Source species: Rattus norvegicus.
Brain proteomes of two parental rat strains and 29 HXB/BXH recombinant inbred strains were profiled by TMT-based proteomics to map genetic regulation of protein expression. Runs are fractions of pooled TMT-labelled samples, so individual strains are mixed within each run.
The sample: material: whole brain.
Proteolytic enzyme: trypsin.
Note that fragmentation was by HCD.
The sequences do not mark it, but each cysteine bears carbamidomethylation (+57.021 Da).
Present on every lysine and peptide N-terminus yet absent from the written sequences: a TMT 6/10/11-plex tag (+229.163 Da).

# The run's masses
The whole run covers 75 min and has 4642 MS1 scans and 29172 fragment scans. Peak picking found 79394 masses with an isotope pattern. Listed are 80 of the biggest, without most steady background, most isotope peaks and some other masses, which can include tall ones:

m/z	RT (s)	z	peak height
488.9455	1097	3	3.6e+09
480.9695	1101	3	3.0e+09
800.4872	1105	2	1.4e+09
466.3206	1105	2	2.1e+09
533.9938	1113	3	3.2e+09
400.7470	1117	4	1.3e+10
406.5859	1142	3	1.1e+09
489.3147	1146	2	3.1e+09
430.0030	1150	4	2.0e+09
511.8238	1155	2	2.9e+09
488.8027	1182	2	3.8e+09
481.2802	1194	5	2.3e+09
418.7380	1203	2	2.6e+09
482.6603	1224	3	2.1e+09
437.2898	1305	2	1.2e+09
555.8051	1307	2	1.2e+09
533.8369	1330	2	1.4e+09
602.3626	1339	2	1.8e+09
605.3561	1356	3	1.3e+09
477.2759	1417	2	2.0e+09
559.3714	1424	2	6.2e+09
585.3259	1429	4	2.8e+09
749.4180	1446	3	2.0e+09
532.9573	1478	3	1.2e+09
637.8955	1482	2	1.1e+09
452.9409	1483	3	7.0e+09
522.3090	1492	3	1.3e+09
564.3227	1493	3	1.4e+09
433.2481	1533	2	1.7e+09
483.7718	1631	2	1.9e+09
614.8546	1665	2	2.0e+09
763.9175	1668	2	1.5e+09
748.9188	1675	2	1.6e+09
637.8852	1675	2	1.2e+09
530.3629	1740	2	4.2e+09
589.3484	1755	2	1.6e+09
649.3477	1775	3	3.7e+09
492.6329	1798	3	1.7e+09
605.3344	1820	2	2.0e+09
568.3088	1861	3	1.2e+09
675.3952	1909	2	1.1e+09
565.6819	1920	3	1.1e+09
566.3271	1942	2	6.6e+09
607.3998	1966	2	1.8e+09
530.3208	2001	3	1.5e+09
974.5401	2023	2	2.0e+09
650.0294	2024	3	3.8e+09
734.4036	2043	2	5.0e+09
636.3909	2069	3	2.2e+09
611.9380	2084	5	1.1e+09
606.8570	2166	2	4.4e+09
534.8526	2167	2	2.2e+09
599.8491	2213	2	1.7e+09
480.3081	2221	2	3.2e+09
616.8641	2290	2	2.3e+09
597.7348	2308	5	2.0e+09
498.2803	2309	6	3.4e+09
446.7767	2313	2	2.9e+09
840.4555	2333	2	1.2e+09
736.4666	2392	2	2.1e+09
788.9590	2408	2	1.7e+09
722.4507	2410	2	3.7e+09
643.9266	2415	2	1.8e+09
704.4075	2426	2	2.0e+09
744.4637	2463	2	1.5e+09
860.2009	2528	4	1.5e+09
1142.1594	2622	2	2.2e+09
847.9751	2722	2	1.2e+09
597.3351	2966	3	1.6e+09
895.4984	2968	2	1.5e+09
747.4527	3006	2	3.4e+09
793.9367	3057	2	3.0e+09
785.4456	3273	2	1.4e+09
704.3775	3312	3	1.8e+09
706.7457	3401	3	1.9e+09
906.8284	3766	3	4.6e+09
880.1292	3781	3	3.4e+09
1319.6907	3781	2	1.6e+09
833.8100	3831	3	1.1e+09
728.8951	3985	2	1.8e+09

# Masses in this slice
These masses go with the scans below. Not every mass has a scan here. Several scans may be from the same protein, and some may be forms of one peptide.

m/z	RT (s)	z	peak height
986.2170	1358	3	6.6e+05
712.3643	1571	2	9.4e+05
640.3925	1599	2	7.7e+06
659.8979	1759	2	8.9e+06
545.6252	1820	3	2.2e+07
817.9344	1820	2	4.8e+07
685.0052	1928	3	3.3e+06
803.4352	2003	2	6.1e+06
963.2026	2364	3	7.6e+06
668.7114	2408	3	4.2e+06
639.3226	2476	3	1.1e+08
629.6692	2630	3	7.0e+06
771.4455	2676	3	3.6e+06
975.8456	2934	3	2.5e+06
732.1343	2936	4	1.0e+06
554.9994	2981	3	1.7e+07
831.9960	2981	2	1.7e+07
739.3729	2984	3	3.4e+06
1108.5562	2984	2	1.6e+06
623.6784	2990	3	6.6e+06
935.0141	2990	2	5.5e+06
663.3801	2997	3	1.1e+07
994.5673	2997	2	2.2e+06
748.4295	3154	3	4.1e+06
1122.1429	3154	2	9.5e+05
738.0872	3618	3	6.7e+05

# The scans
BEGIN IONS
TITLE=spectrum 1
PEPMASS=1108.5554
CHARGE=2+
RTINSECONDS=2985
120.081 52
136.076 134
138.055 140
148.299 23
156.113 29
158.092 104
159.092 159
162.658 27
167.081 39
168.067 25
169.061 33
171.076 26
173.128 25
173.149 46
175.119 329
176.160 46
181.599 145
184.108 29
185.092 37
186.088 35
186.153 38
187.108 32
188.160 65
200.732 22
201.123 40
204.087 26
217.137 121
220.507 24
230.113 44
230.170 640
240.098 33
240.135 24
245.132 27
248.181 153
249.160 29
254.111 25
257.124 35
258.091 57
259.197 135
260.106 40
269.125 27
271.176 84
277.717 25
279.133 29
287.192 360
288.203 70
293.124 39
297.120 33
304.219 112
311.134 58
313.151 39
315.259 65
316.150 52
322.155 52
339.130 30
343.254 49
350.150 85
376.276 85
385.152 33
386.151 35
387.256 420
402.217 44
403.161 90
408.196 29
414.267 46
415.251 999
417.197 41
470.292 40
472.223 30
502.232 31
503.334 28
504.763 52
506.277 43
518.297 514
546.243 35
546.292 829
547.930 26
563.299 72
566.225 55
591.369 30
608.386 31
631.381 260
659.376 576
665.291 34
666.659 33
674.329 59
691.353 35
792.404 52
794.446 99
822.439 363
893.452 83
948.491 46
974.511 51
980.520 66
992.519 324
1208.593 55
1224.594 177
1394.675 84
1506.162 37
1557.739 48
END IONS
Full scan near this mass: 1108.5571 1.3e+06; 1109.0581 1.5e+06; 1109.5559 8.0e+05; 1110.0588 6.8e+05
Fragment assignments:
136.076 immonium Y
158.092 y1-NH3
159.092 immonium W
173.128 internal-VT-CO
175.119 y1
186.088 internal-QG
201.123 internal-VT
217.137 internal-MI-CO
230.113 internal-TQ
230.170 intact tag
245.132 internal-MI
259.197 a1
260.106 internal-QM
271.176 y2-NH3
287.192 b1
288.203 y2
316.150 internal-TDV
322.155 internal-YW-CO
350.150 internal-YW
385.152 internal-WTD-H2O
387.256 a2
402.217 y3-NH3
403.161 internal-WTD
408.196 internal-MIY
415.251 b2
417.197 internal-TDVT
502.232 internal-WTDV
506.277 y4
518.297 a3
546.292 b3
563.299 y5
566.225 internal-YWTD
631.381 a4
659.376 b4
674.329 y6-NH3
691.353 y6
792.404 y7
794.446 a5
822.439 b5
893.452 y8
974.511 y9-H2O
992.519 y9
1208.593 y11
1224.594 b8
1394.675 y12
1557.739 y13
Proposed peptide: GQMIYWTDVTTQGSMIR (confidence 0.99)

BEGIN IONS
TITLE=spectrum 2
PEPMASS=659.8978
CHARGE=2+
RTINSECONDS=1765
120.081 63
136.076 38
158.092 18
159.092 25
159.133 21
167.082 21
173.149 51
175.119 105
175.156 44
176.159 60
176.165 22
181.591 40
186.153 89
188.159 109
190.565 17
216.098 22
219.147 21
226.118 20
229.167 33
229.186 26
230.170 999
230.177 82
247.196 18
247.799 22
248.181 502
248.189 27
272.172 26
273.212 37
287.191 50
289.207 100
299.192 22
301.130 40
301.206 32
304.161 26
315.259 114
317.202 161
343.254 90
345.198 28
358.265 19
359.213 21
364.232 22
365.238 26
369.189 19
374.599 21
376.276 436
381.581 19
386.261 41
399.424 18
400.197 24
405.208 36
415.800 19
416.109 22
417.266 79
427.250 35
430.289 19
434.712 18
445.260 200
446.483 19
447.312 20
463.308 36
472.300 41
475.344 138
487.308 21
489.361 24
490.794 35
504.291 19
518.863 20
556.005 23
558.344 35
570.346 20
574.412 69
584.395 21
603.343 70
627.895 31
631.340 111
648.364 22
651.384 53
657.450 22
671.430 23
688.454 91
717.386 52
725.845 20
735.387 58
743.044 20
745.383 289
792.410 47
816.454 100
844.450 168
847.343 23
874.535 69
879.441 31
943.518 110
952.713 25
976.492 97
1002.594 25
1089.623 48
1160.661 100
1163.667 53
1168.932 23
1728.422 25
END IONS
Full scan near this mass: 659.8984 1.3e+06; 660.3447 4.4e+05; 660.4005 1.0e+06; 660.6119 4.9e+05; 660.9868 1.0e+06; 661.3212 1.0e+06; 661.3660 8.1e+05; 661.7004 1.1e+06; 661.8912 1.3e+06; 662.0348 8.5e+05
Fragment assignments:
159.092 immonium W
230.170 intact tag
289.207 a1
317.202 b1
358.265 y1-H2O
376.276 y1
400.197 internal-WNV
417.266 a2
427.250 b2-H2O
445.260 b2
475.344 y2
574.412 y3
603.343 a3
631.340 b3
651.384 precursor-NH3 2+
671.430 y4-NH3
688.454 y4
717.386 a4
745.383 b4
816.454 a5
844.450 b5
874.535 y5
943.518 b6
1002.594 y6
Proposed peptide: SQWNVVK (confidence 0.99)

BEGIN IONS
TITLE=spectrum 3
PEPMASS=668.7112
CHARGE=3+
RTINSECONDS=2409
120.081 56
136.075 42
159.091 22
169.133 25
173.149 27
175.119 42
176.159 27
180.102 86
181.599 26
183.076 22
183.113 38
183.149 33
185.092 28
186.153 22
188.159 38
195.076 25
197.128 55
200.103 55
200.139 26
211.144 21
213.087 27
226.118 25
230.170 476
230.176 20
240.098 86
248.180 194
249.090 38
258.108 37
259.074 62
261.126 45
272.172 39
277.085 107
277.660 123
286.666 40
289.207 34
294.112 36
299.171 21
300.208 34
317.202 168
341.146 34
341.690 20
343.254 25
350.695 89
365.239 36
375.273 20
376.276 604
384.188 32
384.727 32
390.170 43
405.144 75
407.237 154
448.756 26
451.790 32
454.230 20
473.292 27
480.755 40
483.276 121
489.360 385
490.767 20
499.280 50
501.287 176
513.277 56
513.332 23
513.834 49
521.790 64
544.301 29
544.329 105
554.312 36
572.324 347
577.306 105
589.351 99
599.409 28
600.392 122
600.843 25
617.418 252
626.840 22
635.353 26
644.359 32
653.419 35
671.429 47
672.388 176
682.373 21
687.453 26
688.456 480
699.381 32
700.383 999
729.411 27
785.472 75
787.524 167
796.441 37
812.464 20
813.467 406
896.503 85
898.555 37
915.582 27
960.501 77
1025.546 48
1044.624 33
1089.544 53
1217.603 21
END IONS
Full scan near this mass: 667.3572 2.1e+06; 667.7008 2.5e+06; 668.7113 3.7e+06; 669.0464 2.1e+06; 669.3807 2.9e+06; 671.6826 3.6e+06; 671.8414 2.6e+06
Fragment assignments:
185.092 internal-PS
200.103 internal-AQ
230.170 intact tag
240.098 internal-EQ-H2O
249.090 internal-M[Oxidation]E-CO
258.108 internal-EQ
259.074 internal-M[Oxidation]E-H2O
261.126 internal-LM[Oxidation]
277.085 internal-M[Oxidation]E
289.207 a1
299.171 internal-QVA
317.202 b1
376.276 y1
384.188 internal-PSAQ
390.170 internal-LM[Oxidation]E
405.144 internal-M[Oxidation]EQ
473.292 a3
483.276 b3-H2O
489.360 y2
501.287 b3
544.329 a4
554.312 b4-H2O
572.324 b4
599.409 y3-H2O
600.392 y3-NH3
617.418 y3
644.359 y9-NH3 2+
671.429 y4-NH3
672.388 a5
682.373 b5-H2O
688.456 y4
700.383 b5
785.472 a6
787.524 y5
796.441 b6-NH3
813.467 b6
896.503 b7-CH4SO
898.555 y6-NH3
915.582 y6
960.501 b7
1025.546 b8-CH4SO
1044.624 y7
1089.544 b8
1217.603 b9
Proposed peptide: SPSAQLM[Oxidation]EQVAQLK (confidence 0.99)

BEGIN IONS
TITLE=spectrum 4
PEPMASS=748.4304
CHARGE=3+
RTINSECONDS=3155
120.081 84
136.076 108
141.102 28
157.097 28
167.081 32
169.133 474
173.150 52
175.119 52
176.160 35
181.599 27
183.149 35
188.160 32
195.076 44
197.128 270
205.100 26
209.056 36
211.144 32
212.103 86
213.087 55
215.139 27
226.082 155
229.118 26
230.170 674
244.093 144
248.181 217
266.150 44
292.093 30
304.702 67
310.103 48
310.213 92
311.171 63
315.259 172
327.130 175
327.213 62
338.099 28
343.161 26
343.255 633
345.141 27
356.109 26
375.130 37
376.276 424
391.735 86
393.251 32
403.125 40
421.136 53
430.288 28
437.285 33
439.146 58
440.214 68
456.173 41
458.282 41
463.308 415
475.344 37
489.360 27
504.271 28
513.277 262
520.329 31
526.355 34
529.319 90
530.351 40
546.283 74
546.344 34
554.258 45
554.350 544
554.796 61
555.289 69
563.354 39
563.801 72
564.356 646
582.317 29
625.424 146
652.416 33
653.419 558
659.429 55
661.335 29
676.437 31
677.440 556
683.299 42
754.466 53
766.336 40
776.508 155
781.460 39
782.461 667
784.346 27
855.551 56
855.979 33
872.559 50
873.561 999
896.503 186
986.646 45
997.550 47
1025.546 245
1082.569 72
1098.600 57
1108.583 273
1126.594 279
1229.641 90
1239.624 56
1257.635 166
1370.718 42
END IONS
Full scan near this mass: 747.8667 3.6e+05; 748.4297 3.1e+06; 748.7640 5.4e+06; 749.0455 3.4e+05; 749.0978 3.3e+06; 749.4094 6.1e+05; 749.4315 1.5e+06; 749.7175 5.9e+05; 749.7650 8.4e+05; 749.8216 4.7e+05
Fragment assignments:
169.133 internal-PV-CO
183.149 internal-IP-CO
197.128 internal-PV
211.144 internal-IP
212.103 internal-PN
215.139 internal-LT
226.082 internal-EN-H2O
229.118 internal-VE
230.170 intact tag
244.093 internal-EN
310.213 internal-IPV
311.171 internal-PNV
315.259 a1
327.130 internal-NET-H2O
343.161 internal-NVE
343.255 b1
345.141 internal-NET
376.276 y1
437.285 y6 2+
440.214 internal-PNVE
463.308 y2
526.355 a3
546.344 y3-H2O
554.258 internal-PNVEN
554.350 b3
564.356 y3
625.424 a4
653.419 b4
659.429 y4-H2O
677.440 y4
683.299 internal-PNVENE
754.466 a5
776.508 y5
782.461 b5
855.551 y6-H2O
873.561 y6
896.503 b6
986.646 y7
997.550 a7
1025.546 b7
1098.600 a8
1108.583 b8-H2O
1126.594 b8
1229.641 a9
1239.624 b9-H2O
1257.635 b9
1370.718 b10
Proposed peptide: IPNVENETMIPVLTSK (confidence 0.99)

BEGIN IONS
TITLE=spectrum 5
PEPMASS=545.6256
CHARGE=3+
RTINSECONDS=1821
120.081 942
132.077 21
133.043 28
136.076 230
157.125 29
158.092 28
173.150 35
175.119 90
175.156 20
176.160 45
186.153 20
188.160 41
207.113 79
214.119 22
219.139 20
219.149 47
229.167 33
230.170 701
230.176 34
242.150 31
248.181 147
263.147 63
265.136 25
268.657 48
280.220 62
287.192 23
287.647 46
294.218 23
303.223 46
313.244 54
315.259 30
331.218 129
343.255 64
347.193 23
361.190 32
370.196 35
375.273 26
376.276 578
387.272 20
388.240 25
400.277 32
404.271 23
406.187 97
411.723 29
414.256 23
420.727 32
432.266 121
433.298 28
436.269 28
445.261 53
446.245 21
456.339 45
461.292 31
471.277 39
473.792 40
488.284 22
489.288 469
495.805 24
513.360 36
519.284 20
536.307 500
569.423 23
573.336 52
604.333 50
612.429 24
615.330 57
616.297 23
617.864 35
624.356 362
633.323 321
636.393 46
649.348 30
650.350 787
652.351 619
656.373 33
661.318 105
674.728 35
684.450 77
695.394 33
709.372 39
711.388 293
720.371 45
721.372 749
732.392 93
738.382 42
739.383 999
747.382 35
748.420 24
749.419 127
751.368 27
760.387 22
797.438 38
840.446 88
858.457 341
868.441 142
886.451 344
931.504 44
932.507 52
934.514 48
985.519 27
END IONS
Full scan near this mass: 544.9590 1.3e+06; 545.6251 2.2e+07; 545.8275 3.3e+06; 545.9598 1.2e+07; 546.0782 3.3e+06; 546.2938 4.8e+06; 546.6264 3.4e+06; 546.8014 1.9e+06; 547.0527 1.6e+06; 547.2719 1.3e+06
Fragment assignments:
120.081 immonium F
133.043 immonium C(cam)
136.076 immonium Y
214.119 internal-VN
230.170 intact tag
268.657 y2 2+
303.223 a1
331.218 b1
361.190 internal-FVN
376.276 y1
404.271 a2
414.256 b2-H2O
432.266 b2
461.292 a3
471.277 b3-H2O
489.288 b3
519.284 y2-NH3
536.307 y2
624.356 a4
633.323 y3-NH3
650.350 y3
652.351 b4
711.388 a5
721.372 b5-H2O
732.392 y4-NH3
739.383 b5
749.419 y4
858.457 a6
868.441 b6-H2O
886.451 b6
985.519 b7
Proposed peptide: TTGYSFVNCK (confidence 0.99)

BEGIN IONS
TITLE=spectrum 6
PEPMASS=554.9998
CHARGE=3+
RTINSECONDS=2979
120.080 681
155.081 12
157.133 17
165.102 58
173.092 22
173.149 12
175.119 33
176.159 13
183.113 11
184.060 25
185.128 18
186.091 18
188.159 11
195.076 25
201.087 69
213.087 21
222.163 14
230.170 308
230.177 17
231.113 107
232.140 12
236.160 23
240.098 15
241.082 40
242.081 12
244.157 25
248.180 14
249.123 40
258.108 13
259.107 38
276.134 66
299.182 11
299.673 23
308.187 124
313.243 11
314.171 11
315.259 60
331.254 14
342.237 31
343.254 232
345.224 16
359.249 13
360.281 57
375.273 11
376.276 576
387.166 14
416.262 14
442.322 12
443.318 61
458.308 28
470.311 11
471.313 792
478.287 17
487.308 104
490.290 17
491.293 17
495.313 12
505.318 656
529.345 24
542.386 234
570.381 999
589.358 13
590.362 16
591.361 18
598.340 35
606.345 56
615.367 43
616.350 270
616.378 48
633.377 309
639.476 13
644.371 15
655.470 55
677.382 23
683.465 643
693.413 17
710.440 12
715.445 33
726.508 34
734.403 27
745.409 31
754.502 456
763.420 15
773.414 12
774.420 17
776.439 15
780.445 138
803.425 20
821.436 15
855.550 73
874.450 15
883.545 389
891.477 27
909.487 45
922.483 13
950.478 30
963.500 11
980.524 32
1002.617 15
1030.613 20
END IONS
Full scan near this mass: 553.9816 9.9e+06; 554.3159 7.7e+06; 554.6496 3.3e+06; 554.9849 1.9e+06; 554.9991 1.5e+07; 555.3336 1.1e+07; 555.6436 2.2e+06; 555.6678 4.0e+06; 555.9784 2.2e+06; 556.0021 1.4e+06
Fragment assignments:
120.080 immonium F
157.133 internal-LA-CO
173.092 internal-AE-CO
185.128 internal-LA
201.087 internal-AE
230.170 intact tag
240.098 internal-QE-H2O
244.157 y2-H2O 2+
258.108 internal-QE
276.134 internal-FQ
308.187 y3-H2O 2+
314.171 internal-LAE
315.259 a1
343.254 b1
359.249 y1-NH3
376.276 y1
443.318 a2
471.313 b2
487.308 y2-H2O
505.318 y2
542.386 a3
570.381 b3
615.367 y3-H2O
616.350 y3-NH3
633.377 y3
655.470 a4
683.465 b4
726.508 a5
754.502 b5
763.420 y4-NH3
780.445 y4
855.550 a6
883.545 b6
891.477 y5-H2O
909.487 y5
963.500 y6-NH3
980.524 y6
1002.617 a7
1030.613 b7
Proposed peptide: LQVLAEFQEK (confidence 0.99)

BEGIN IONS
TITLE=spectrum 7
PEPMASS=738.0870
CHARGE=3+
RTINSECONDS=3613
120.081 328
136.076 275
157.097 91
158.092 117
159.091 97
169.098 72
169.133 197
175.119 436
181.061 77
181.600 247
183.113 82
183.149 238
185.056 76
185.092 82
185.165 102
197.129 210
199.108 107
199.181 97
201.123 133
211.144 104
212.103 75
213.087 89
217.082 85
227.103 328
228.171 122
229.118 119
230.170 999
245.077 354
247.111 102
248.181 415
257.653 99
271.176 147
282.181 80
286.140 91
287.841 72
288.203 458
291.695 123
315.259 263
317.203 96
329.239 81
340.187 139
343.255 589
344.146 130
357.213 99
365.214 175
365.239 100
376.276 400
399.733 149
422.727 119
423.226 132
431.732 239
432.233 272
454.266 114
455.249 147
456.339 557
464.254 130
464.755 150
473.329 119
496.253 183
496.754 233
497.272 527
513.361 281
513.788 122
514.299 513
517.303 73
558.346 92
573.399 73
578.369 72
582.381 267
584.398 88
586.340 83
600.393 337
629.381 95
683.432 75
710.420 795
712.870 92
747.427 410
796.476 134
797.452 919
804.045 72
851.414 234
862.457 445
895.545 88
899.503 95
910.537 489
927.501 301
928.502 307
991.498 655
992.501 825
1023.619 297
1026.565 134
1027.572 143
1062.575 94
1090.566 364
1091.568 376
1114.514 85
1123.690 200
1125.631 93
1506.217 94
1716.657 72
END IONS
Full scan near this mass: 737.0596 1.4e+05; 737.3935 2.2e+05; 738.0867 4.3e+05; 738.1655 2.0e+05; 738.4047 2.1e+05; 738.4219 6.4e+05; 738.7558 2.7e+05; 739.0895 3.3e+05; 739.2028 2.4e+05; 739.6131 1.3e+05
Fragment assignments:
157.097 internal-SP-CO
158.092 y1-NH3
169.133 internal-PV-CO
175.119 y1
183.113 internal-LS-H2O
185.092 internal-SP
197.129 internal-PV
199.108 internal-PE-CO
201.123 internal-LS
217.082 internal-DE-CO
227.103 internal-PE
229.118 internal-EV
230.170 intact tag
245.077 internal-DE
257.653 y4 2+
271.176 y2-NH3
288.203 y2
315.259 a1
340.187 internal-PEL
343.255 b1
344.146 internal-DEV
423.226 internal-PVPE
456.339 b2
497.272 y4-NH3
513.361 b3
514.299 y4
582.381 b4-H2O
600.393 b4
683.432 b5-CH4SO
710.420 y6
747.427 b5
797.452 y7
862.457 b6
910.537 y8
927.501 b7-CH4SO
928.502 b7-CH4SO iso1
991.498 b7
1023.619 y9
1026.565 b8-CH4SO
1027.572 b8-CH4SO iso1
1062.575 a8
1090.566 b8
1091.568 b8 iso1
1125.631 b9-CH4SO
Proposed peptide: LLGSM[Oxidation]DEVVLLSPVPELR (confidence 0.99)

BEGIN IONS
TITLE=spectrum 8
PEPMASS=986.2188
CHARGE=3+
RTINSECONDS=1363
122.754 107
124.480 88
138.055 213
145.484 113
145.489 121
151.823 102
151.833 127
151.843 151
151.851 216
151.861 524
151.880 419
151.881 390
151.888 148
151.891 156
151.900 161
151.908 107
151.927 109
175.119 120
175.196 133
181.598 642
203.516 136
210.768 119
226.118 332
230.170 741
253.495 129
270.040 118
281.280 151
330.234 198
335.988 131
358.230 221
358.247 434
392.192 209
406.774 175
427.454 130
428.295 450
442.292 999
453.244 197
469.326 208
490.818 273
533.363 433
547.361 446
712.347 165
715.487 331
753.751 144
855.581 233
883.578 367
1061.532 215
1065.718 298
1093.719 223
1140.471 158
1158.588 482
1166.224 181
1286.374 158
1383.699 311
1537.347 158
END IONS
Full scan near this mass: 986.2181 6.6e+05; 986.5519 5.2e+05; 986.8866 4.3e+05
Fragment assignments:
175.119 y1
226.118 internal-PAG
230.170 intact tag
330.234 a1
358.230 b1
358.247 b2 2+
406.774 b3 2+
442.292 b4 2+
490.818 b5 2+
547.361 b6 2+
715.487 b2
855.581 a4
883.578 b4
1061.532 y9
1065.718 a6
1093.719 b6
1158.588 y10
1383.699 y12
Proposed peptide: QKPAPLPPAGSAPQPSSSQQIQQR (confidence 0.90)

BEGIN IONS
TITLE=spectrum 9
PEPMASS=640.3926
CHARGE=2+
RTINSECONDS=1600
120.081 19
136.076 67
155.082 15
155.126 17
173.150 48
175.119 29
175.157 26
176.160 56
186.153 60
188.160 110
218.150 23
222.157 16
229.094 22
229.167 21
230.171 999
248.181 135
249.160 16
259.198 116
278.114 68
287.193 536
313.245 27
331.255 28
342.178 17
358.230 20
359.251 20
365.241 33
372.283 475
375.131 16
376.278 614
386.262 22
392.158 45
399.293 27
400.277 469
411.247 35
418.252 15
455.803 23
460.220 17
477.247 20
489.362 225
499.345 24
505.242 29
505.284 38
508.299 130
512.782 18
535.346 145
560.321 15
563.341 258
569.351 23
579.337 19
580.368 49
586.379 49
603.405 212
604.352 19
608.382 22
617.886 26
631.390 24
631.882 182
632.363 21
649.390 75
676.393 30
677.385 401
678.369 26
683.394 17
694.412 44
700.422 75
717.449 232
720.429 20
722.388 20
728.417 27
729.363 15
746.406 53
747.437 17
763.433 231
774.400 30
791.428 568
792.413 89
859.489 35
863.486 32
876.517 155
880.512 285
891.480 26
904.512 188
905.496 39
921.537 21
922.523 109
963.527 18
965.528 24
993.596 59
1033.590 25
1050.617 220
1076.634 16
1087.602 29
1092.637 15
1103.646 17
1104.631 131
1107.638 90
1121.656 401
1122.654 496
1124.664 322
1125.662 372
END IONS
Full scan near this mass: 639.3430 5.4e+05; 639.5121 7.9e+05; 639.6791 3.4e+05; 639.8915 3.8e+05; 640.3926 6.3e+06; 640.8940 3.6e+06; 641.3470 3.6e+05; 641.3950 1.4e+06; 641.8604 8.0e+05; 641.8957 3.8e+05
Fragment assignments:
136.076 immonium Y
229.094 internal-NN
230.171 intact tag
259.198 a1
278.114 internal-YN
287.193 b1
342.178 internal-NNI
359.251 y1-NH3
372.283 a2
376.278 y1
392.158 internal-YNN
400.277 b2
489.362 y2
505.242 internal-IYNN
535.346 a3
563.341 b3
586.379 y3-NH3
603.405 y3
631.390 precursor-H2O 2+
631.882 precursor-NH3 2+
649.390 a4
677.385 b4
700.422 y4-NH3
717.449 y4
763.433 a5
774.400 b5-NH3
791.428 b5
863.486 y5-NH3
876.517 a6
880.512 y5
904.512 b6
993.596 y6
Proposed peptide: GIYNNIK (confidence 0.99)

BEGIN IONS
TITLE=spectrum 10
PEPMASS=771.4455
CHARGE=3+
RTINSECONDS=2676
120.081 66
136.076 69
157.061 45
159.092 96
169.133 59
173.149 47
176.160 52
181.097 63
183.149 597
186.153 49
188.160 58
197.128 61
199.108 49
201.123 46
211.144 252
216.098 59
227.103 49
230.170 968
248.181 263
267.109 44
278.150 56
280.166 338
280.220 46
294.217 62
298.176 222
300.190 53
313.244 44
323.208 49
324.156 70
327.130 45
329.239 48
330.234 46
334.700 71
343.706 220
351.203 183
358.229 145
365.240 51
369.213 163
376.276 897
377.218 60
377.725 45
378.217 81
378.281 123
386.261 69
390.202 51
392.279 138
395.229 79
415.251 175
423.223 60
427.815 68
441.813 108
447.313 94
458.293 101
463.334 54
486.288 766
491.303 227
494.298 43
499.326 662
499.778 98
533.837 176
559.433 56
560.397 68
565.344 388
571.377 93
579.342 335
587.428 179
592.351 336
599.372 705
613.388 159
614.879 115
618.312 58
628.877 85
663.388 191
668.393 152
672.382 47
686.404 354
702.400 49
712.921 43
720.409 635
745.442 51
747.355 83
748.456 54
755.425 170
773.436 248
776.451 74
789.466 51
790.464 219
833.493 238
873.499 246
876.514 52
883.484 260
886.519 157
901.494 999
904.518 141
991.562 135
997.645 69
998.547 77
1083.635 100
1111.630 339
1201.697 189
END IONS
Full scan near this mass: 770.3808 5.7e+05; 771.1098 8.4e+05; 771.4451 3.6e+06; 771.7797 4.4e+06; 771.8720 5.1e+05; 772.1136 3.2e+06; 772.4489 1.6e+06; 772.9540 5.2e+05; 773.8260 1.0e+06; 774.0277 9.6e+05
Fragment assignments:
183.149 internal-PL-CO
201.123 internal-IS
211.144 internal-PL
216.098 internal-SQ
230.170 intact tag
280.166 internal-PLS-H2O
298.176 internal-PLS
330.234 a1
358.229 b1
369.213 internal-PLSA
376.276 y1
415.251 b2
458.293 a3
486.288 b3
491.303 y2
571.377 a4
592.351 y3
599.372 b4
663.388 y4
668.393 b5-H2O
686.404 b5
702.400 y5-H2O
720.409 y5
745.442 a6
755.425 b6-H2O
773.436 b6
833.493 y6
873.499 a7
883.484 b7-H2O
886.519 y7-H2O
901.494 b7
991.562 y8
998.547 b8
1083.635 a9
1111.630 b9
1201.697 y10
Proposed peptide: QGAISSQPLPLSALGATDK (confidence 0.99)

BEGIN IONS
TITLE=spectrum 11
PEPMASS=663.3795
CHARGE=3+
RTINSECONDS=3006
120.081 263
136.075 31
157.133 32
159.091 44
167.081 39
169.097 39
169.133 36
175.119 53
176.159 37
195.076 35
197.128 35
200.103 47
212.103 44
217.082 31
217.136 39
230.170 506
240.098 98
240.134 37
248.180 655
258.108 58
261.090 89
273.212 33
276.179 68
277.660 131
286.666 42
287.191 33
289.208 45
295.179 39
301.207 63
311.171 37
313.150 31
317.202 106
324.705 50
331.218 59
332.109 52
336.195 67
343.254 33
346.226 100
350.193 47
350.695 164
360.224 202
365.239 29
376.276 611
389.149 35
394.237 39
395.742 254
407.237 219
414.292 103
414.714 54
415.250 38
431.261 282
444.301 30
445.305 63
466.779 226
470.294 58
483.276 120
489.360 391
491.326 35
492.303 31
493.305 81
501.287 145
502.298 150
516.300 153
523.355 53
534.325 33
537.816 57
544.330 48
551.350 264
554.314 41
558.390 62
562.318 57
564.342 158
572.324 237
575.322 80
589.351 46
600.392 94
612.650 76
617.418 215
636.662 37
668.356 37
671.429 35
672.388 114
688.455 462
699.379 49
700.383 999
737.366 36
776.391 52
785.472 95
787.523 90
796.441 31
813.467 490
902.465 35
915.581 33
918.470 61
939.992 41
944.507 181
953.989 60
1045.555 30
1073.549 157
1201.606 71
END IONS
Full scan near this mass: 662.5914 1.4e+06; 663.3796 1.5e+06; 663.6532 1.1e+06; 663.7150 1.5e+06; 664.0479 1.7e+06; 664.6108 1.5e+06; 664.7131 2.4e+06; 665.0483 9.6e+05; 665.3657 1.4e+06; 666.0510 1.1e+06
Relative to scan 3, this peptide measures about 16.00 Da lighter. Recurring here: that scan's b5, b6, y1, y2, y3, y4, y5 and y6. Moved by the same mass: that scan's b7 to 944.507, b8 to 1073.549, b9 to 1201.606.
Fragment assignments:
230.170 intact tag
289.208 a1
317.202 b1
376.276 y1
389.149 internal-MEQ
483.276 b3-H2O
489.360 y2
501.287 b3
544.330 a4
554.314 b4-H2O
572.324 b4
600.392 y3-NH3
617.418 y3
671.429 y4-NH3
672.388 a5
688.455 y4
700.383 b5
785.472 a6
787.523 y5
796.441 b6-NH3
813.467 b6
915.581 y6
944.507 b7
1045.555 a8
1073.549 b8
1201.606 b9
Proposed peptide: SPSAQLMEQVAQLK (confidence 0.99)

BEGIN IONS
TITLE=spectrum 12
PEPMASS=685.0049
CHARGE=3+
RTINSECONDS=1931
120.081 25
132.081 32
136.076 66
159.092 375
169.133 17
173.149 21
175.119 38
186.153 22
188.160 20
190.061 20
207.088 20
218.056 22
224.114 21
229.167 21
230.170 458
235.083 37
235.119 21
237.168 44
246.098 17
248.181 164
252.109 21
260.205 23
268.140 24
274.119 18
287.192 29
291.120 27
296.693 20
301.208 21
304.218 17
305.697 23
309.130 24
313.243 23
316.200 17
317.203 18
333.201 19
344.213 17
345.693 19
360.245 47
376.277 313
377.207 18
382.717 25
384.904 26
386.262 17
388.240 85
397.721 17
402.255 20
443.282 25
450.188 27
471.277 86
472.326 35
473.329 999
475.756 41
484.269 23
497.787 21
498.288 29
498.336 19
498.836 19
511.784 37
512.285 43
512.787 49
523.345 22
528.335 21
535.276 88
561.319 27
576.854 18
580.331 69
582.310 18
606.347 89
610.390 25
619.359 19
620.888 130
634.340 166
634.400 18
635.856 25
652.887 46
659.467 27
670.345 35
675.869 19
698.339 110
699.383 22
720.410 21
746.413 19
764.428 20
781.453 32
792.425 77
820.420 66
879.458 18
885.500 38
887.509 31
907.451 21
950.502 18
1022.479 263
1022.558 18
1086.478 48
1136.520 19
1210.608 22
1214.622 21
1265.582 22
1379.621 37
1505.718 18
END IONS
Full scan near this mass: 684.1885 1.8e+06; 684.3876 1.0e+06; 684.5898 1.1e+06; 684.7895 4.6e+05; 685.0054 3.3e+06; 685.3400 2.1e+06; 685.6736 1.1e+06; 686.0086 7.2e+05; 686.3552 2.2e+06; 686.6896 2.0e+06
Fragment assignments:
136.076 immonium Y
159.092 immonium W
224.114 internal-NH-CO
230.170 intact tag
235.119 internal-HP
237.168 y2 2+
252.109 internal-NH
274.119 internal-WS
287.192 b1
305.697 y3 2+
309.130 internal-GNH
360.245 a2
376.277 y1
382.717 y5-NH3 2+
388.240 b2
471.277 b3-CH4SO
473.329 y2
475.756 y6-NH3 2+
484.269 y6 2+
535.276 b3
610.390 y3
634.340 b4-CH4SO
670.345 a4
698.339 b4
764.428 y5-NH3
781.453 y5
820.420 b5-CH4SO
907.451 b6-CH4SO
950.502 y6-NH3
1022.479 b7-CH4SO
1086.478 b7
1265.582 b9-CH4SO
1379.621 b10-CH4SO
Proposed peptide: GTM[Oxidation]YWSDWGNHPK (confidence 0.99)

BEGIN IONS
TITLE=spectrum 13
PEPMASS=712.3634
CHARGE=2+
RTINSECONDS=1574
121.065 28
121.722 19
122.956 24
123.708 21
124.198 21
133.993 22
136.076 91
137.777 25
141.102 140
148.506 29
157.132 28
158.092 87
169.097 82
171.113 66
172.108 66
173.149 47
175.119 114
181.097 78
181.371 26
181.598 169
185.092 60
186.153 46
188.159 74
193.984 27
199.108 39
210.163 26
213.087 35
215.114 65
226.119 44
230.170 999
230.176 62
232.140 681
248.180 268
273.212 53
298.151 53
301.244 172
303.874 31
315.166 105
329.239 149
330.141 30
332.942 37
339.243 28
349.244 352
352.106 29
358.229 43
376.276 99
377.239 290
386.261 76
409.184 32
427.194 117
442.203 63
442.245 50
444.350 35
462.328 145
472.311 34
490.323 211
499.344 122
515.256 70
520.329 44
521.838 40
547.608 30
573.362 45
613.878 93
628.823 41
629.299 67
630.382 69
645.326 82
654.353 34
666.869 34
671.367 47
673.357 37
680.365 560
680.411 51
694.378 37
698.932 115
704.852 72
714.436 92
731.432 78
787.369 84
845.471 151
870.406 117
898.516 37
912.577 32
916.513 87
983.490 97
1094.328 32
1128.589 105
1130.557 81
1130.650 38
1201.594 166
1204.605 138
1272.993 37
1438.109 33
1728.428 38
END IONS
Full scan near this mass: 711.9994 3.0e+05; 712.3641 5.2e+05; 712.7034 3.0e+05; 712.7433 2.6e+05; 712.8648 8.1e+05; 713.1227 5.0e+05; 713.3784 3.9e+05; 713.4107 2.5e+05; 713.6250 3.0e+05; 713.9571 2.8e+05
Fragment assignments:
158.092 y1-NH3
175.119 y1
215.114 y2-NH3
230.170 intact tag
232.140 y2
330.141 y3-NH3
349.244 a1
377.239 b1
427.194 y4-NH3
462.328 a2
472.311 b2-H2O
490.323 b2
515.256 y5
573.362 b3-CH4SO
629.299 y6
630.382 b4-CH4SO
680.365 precursor-CH4SO 2+
694.378 b4
731.432 b5-CH4SO
787.369 y8
845.471 b6-CH4SO
870.406 y9-CH4SO
916.513 b7-CH4SO
983.490 y10-CH4SO
1128.589 b9-CH4SO
Proposed peptide: FLM[Oxidation]GTNAPDGR (confidence 0.99)

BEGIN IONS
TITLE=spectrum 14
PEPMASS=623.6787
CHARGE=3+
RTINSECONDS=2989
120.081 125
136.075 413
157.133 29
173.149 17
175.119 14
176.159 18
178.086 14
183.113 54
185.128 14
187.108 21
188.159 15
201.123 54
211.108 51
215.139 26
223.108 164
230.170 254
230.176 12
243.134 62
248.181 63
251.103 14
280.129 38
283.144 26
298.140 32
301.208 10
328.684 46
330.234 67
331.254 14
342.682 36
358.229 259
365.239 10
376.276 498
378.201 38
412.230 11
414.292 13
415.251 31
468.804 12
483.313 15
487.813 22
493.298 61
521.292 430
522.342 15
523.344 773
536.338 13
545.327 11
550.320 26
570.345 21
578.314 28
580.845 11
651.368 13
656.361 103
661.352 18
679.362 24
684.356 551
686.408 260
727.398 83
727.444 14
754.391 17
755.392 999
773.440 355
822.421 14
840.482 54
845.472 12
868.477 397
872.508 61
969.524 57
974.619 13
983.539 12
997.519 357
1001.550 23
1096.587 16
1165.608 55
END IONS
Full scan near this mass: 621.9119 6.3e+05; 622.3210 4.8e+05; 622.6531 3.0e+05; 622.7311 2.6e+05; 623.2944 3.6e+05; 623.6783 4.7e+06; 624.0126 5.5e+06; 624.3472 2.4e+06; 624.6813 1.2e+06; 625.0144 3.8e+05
Fragment assignments:
120.081 immonium F
136.075 immonium Y
157.133 internal-AL-CO
185.128 internal-AL
187.108 internal-VS
215.139 internal-LE-CO
223.108 internal-SY-CO
230.170 intact tag
243.134 internal-LE
251.103 internal-SY
330.234 a1
358.229 b1
376.276 y1
493.298 a2
521.292 b2
523.344 y2
656.361 a3
684.356 b3
686.408 y3
727.398 a4
755.392 b4
773.440 y4
840.482 a5
868.477 b5
872.508 y5
969.524 a6
983.539 y6-H2O
997.519 b6
1001.550 y6
1096.587 b7
1165.608 b8-H2O
Proposed peptide: QYYALEVSYFK (confidence 0.99)

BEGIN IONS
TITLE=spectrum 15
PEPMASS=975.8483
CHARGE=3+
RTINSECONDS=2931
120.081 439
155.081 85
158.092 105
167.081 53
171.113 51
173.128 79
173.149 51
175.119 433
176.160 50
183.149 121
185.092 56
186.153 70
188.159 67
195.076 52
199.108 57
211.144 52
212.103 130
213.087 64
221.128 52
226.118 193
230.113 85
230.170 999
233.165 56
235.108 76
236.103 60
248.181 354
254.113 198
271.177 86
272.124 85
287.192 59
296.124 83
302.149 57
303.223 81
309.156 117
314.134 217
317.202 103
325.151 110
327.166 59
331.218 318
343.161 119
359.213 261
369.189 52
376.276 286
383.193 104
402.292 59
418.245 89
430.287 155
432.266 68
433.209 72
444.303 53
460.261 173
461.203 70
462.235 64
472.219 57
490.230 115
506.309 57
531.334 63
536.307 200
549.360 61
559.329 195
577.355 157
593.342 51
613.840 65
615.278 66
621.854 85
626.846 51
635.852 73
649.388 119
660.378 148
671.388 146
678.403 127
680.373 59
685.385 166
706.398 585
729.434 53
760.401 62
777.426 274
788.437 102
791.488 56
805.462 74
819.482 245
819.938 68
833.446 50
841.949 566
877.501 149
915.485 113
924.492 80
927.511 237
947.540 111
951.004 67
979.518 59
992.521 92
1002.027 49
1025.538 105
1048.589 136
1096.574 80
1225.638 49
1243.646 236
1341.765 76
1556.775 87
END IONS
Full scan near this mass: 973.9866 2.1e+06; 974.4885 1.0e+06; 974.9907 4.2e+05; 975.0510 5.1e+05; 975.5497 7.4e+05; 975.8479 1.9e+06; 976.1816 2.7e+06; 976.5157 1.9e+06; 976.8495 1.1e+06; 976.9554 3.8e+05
Fragment assignments:
120.081 immonium F
158.092 y1-NH3
175.119 y1
212.103 internal-GAT-H2O
226.118 internal-PGA
230.113 internal-GAT
230.170 intact tag
254.113 internal-PSS-H2O
271.177 y2-NH3
272.124 internal-PSS
296.124 internal-PTD-H2O
314.134 internal-PTD
327.166 internal-PGAT
331.218 a1
343.161 internal-PSSA
359.213 b1
418.245 y3-NH3
432.266 a2
433.209 internal-TFPS
460.261 b2
461.203 internal-PTDF
490.230 internal-PSSAF
506.309 y4
531.334 a3
559.329 b3
593.342 y5
626.846 b10-H2O 2+
635.852 b10 2+
660.378 b4
680.373 y6
685.385 b11 2+
760.401 y7-NH3
777.426 y7
788.437 b5
841.949 b14 2+
915.485 b15 2+
924.492 y8
927.511 b6-NH3
951.004 b16 2+
992.521 b17-H2O 2+
1025.538 y9
1096.574 y10
1225.638 y11-H2O
1243.646 y11
1556.775 y14
Proposed peptide: ETVTQRPGATVPTDFATFPSSAFLR (confidence 0.99)

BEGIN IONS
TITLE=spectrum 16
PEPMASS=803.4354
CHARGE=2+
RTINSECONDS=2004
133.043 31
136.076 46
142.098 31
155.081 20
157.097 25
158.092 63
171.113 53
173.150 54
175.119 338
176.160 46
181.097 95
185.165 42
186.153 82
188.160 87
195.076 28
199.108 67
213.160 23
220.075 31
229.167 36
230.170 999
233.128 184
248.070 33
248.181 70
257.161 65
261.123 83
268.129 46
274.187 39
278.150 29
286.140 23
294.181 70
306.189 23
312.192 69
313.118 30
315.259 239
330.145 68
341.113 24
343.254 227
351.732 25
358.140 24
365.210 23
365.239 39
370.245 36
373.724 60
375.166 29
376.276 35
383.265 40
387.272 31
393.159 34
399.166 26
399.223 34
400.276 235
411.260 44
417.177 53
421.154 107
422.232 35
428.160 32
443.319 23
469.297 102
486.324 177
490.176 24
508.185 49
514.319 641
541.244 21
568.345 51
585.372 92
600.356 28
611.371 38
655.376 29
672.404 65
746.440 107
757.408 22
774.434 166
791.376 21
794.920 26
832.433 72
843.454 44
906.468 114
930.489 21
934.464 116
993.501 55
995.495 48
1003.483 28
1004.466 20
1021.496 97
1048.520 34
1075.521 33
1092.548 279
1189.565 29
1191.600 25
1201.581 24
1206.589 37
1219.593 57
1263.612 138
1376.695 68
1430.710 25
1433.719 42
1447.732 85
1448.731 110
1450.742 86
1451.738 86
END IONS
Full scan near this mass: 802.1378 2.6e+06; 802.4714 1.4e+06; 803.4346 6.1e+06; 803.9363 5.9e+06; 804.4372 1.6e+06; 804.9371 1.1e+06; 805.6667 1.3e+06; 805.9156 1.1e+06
Fragment assignments:
133.043 immonium C(cam)
136.076 immonium Y
158.092 y1-NH3
171.113 internal-PT-CO
175.119 y1
181.097 internal-PT-H2O
185.165 internal-LV-CO
199.108 internal-PT
213.160 internal-LV
220.075 internal-CS-CO
230.170 intact tag
233.128 internal-PY-CO
248.070 internal-CS
257.161 y2-NH3
261.123 internal-PY
268.129 internal-SPT-H2O
274.187 y2
286.140 internal-SPT
294.181 internal-PTL-H2O
312.192 internal-PTL
315.259 a1
343.254 b1
370.245 y3-NH3
375.166 internal-NPY
387.272 y3
399.223 internal-SPTL
400.276 b2
411.260 internal-PTLV
421.154 internal-PYC
486.324 a3
508.185 internal-PYCS
514.319 b3
568.345 y5-NH3
585.372 y5
611.371 b4
655.376 y6-NH3
672.404 y6
746.440 a5
757.408 b5-NH3
774.434 b5
794.920 precursor-NH3 2+
832.433 y7
906.468 a6
934.464 b6
993.501 a7
995.495 y8
1003.483 b7-H2O
1004.466 b7-NH3
1021.496 b7
1075.521 y9-NH3
1092.548 y9
1189.565 y10-NH3
1191.600 a9
1201.581 b9-H2O
1206.589 y10
1219.593 b9
1263.612 y11
Proposed peptide: LGNPYCSPTLVR (confidence 0.99)

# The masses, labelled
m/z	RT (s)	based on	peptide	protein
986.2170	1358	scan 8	QKPAPLPPAGSAPQPSSSQQIQQR	Ppp1r13b
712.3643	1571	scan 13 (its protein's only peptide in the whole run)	FLM[Oxidation]GTNAPDGR	Sumf2 (rests on one peptide)
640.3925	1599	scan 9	GIYNNIK	Atp2c1
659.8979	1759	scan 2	SQWNVVK	Sestd1
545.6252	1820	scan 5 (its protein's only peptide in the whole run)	TTGYSFVNCK	Tsfm (rests on one peptide)
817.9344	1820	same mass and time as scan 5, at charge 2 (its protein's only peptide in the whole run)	TTGYSFVNCK	Tsfm (rests on one peptide)
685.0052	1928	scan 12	GTM[Oxidation]YWSDWGNHPK	Lrp1
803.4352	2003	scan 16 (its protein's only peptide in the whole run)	LGNPYCSPTLVR	Sh2d5 (rests on one peptide)
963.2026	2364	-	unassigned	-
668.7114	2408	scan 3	SPSAQLM[Oxidation]EQVAQLK	Dctn1
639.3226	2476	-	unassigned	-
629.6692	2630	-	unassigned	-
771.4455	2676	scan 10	QGAISSQPLPLSALGATDK	Ppp1r13b
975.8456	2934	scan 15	ETVTQRPGATVPTDFATFPSSAFLR	Dctn1
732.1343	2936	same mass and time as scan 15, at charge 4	ETVTQRPGATVPTDFATFPSSAFLR	Dctn1
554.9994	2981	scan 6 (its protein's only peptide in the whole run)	LQVLAEFQEK	Serpina3m (or a close relative) (rests on one peptide)
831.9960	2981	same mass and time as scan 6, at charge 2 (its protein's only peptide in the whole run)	LQVLAEFQEK	Serpina3m (or a close relative) (rests on one peptide)
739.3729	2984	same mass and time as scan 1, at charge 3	GQMIYWTDVTTQGSMIR	Lrp1
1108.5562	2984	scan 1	GQMIYWTDVTTQGSMIR	Lrp1
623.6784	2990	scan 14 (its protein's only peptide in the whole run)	QYYALEVSYFK	Cops5 (rests on one peptide)
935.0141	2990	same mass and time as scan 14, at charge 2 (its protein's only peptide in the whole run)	QYYALEVSYFK	Cops5 (rests on one peptide)
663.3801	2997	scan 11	SPSAQLMEQVAQLK	Dctn1
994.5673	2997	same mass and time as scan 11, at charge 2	SPSAQLMEQVAQLK	Dctn1
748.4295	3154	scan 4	IPNVENETMIPVLTSK	Atp2c1
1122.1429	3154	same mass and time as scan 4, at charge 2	IPNVENETMIPVLTSK	Atp2c1
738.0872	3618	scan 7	LLGSM[Oxidation]DEVVLLSPVPELR	Anapc1

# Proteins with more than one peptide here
- Scans 1 and 12: 2 peptides of Prolow-density lipoprotein receptor-related protein 1 (Lrp1, G3V928). These scans cover residues 3069-3085 and 4014-4026 of its 4545 residues.
- Scans 3, 11 and 15: 2 peptides of Dynactin subunit 1 (Dctn1, P28023). These scans cover residues 1182-1195 and 1211-1235 of its 1280 residues.
- Scans 4 and 9: 2 peptides of Calcium-transporting ATPase type 2C member 1 (Atp2c1, Q64566). These scans cover residues 9-24 and 694-700 of its 919 residues.
- Scans 8 and 10: 2 peptides of Protein phosphatase 1, regulatory subunit 13B (Ppp1r13b, A0ABK0LM46). These scans cover residues 517-535 and 594-617 of its 1185 residues.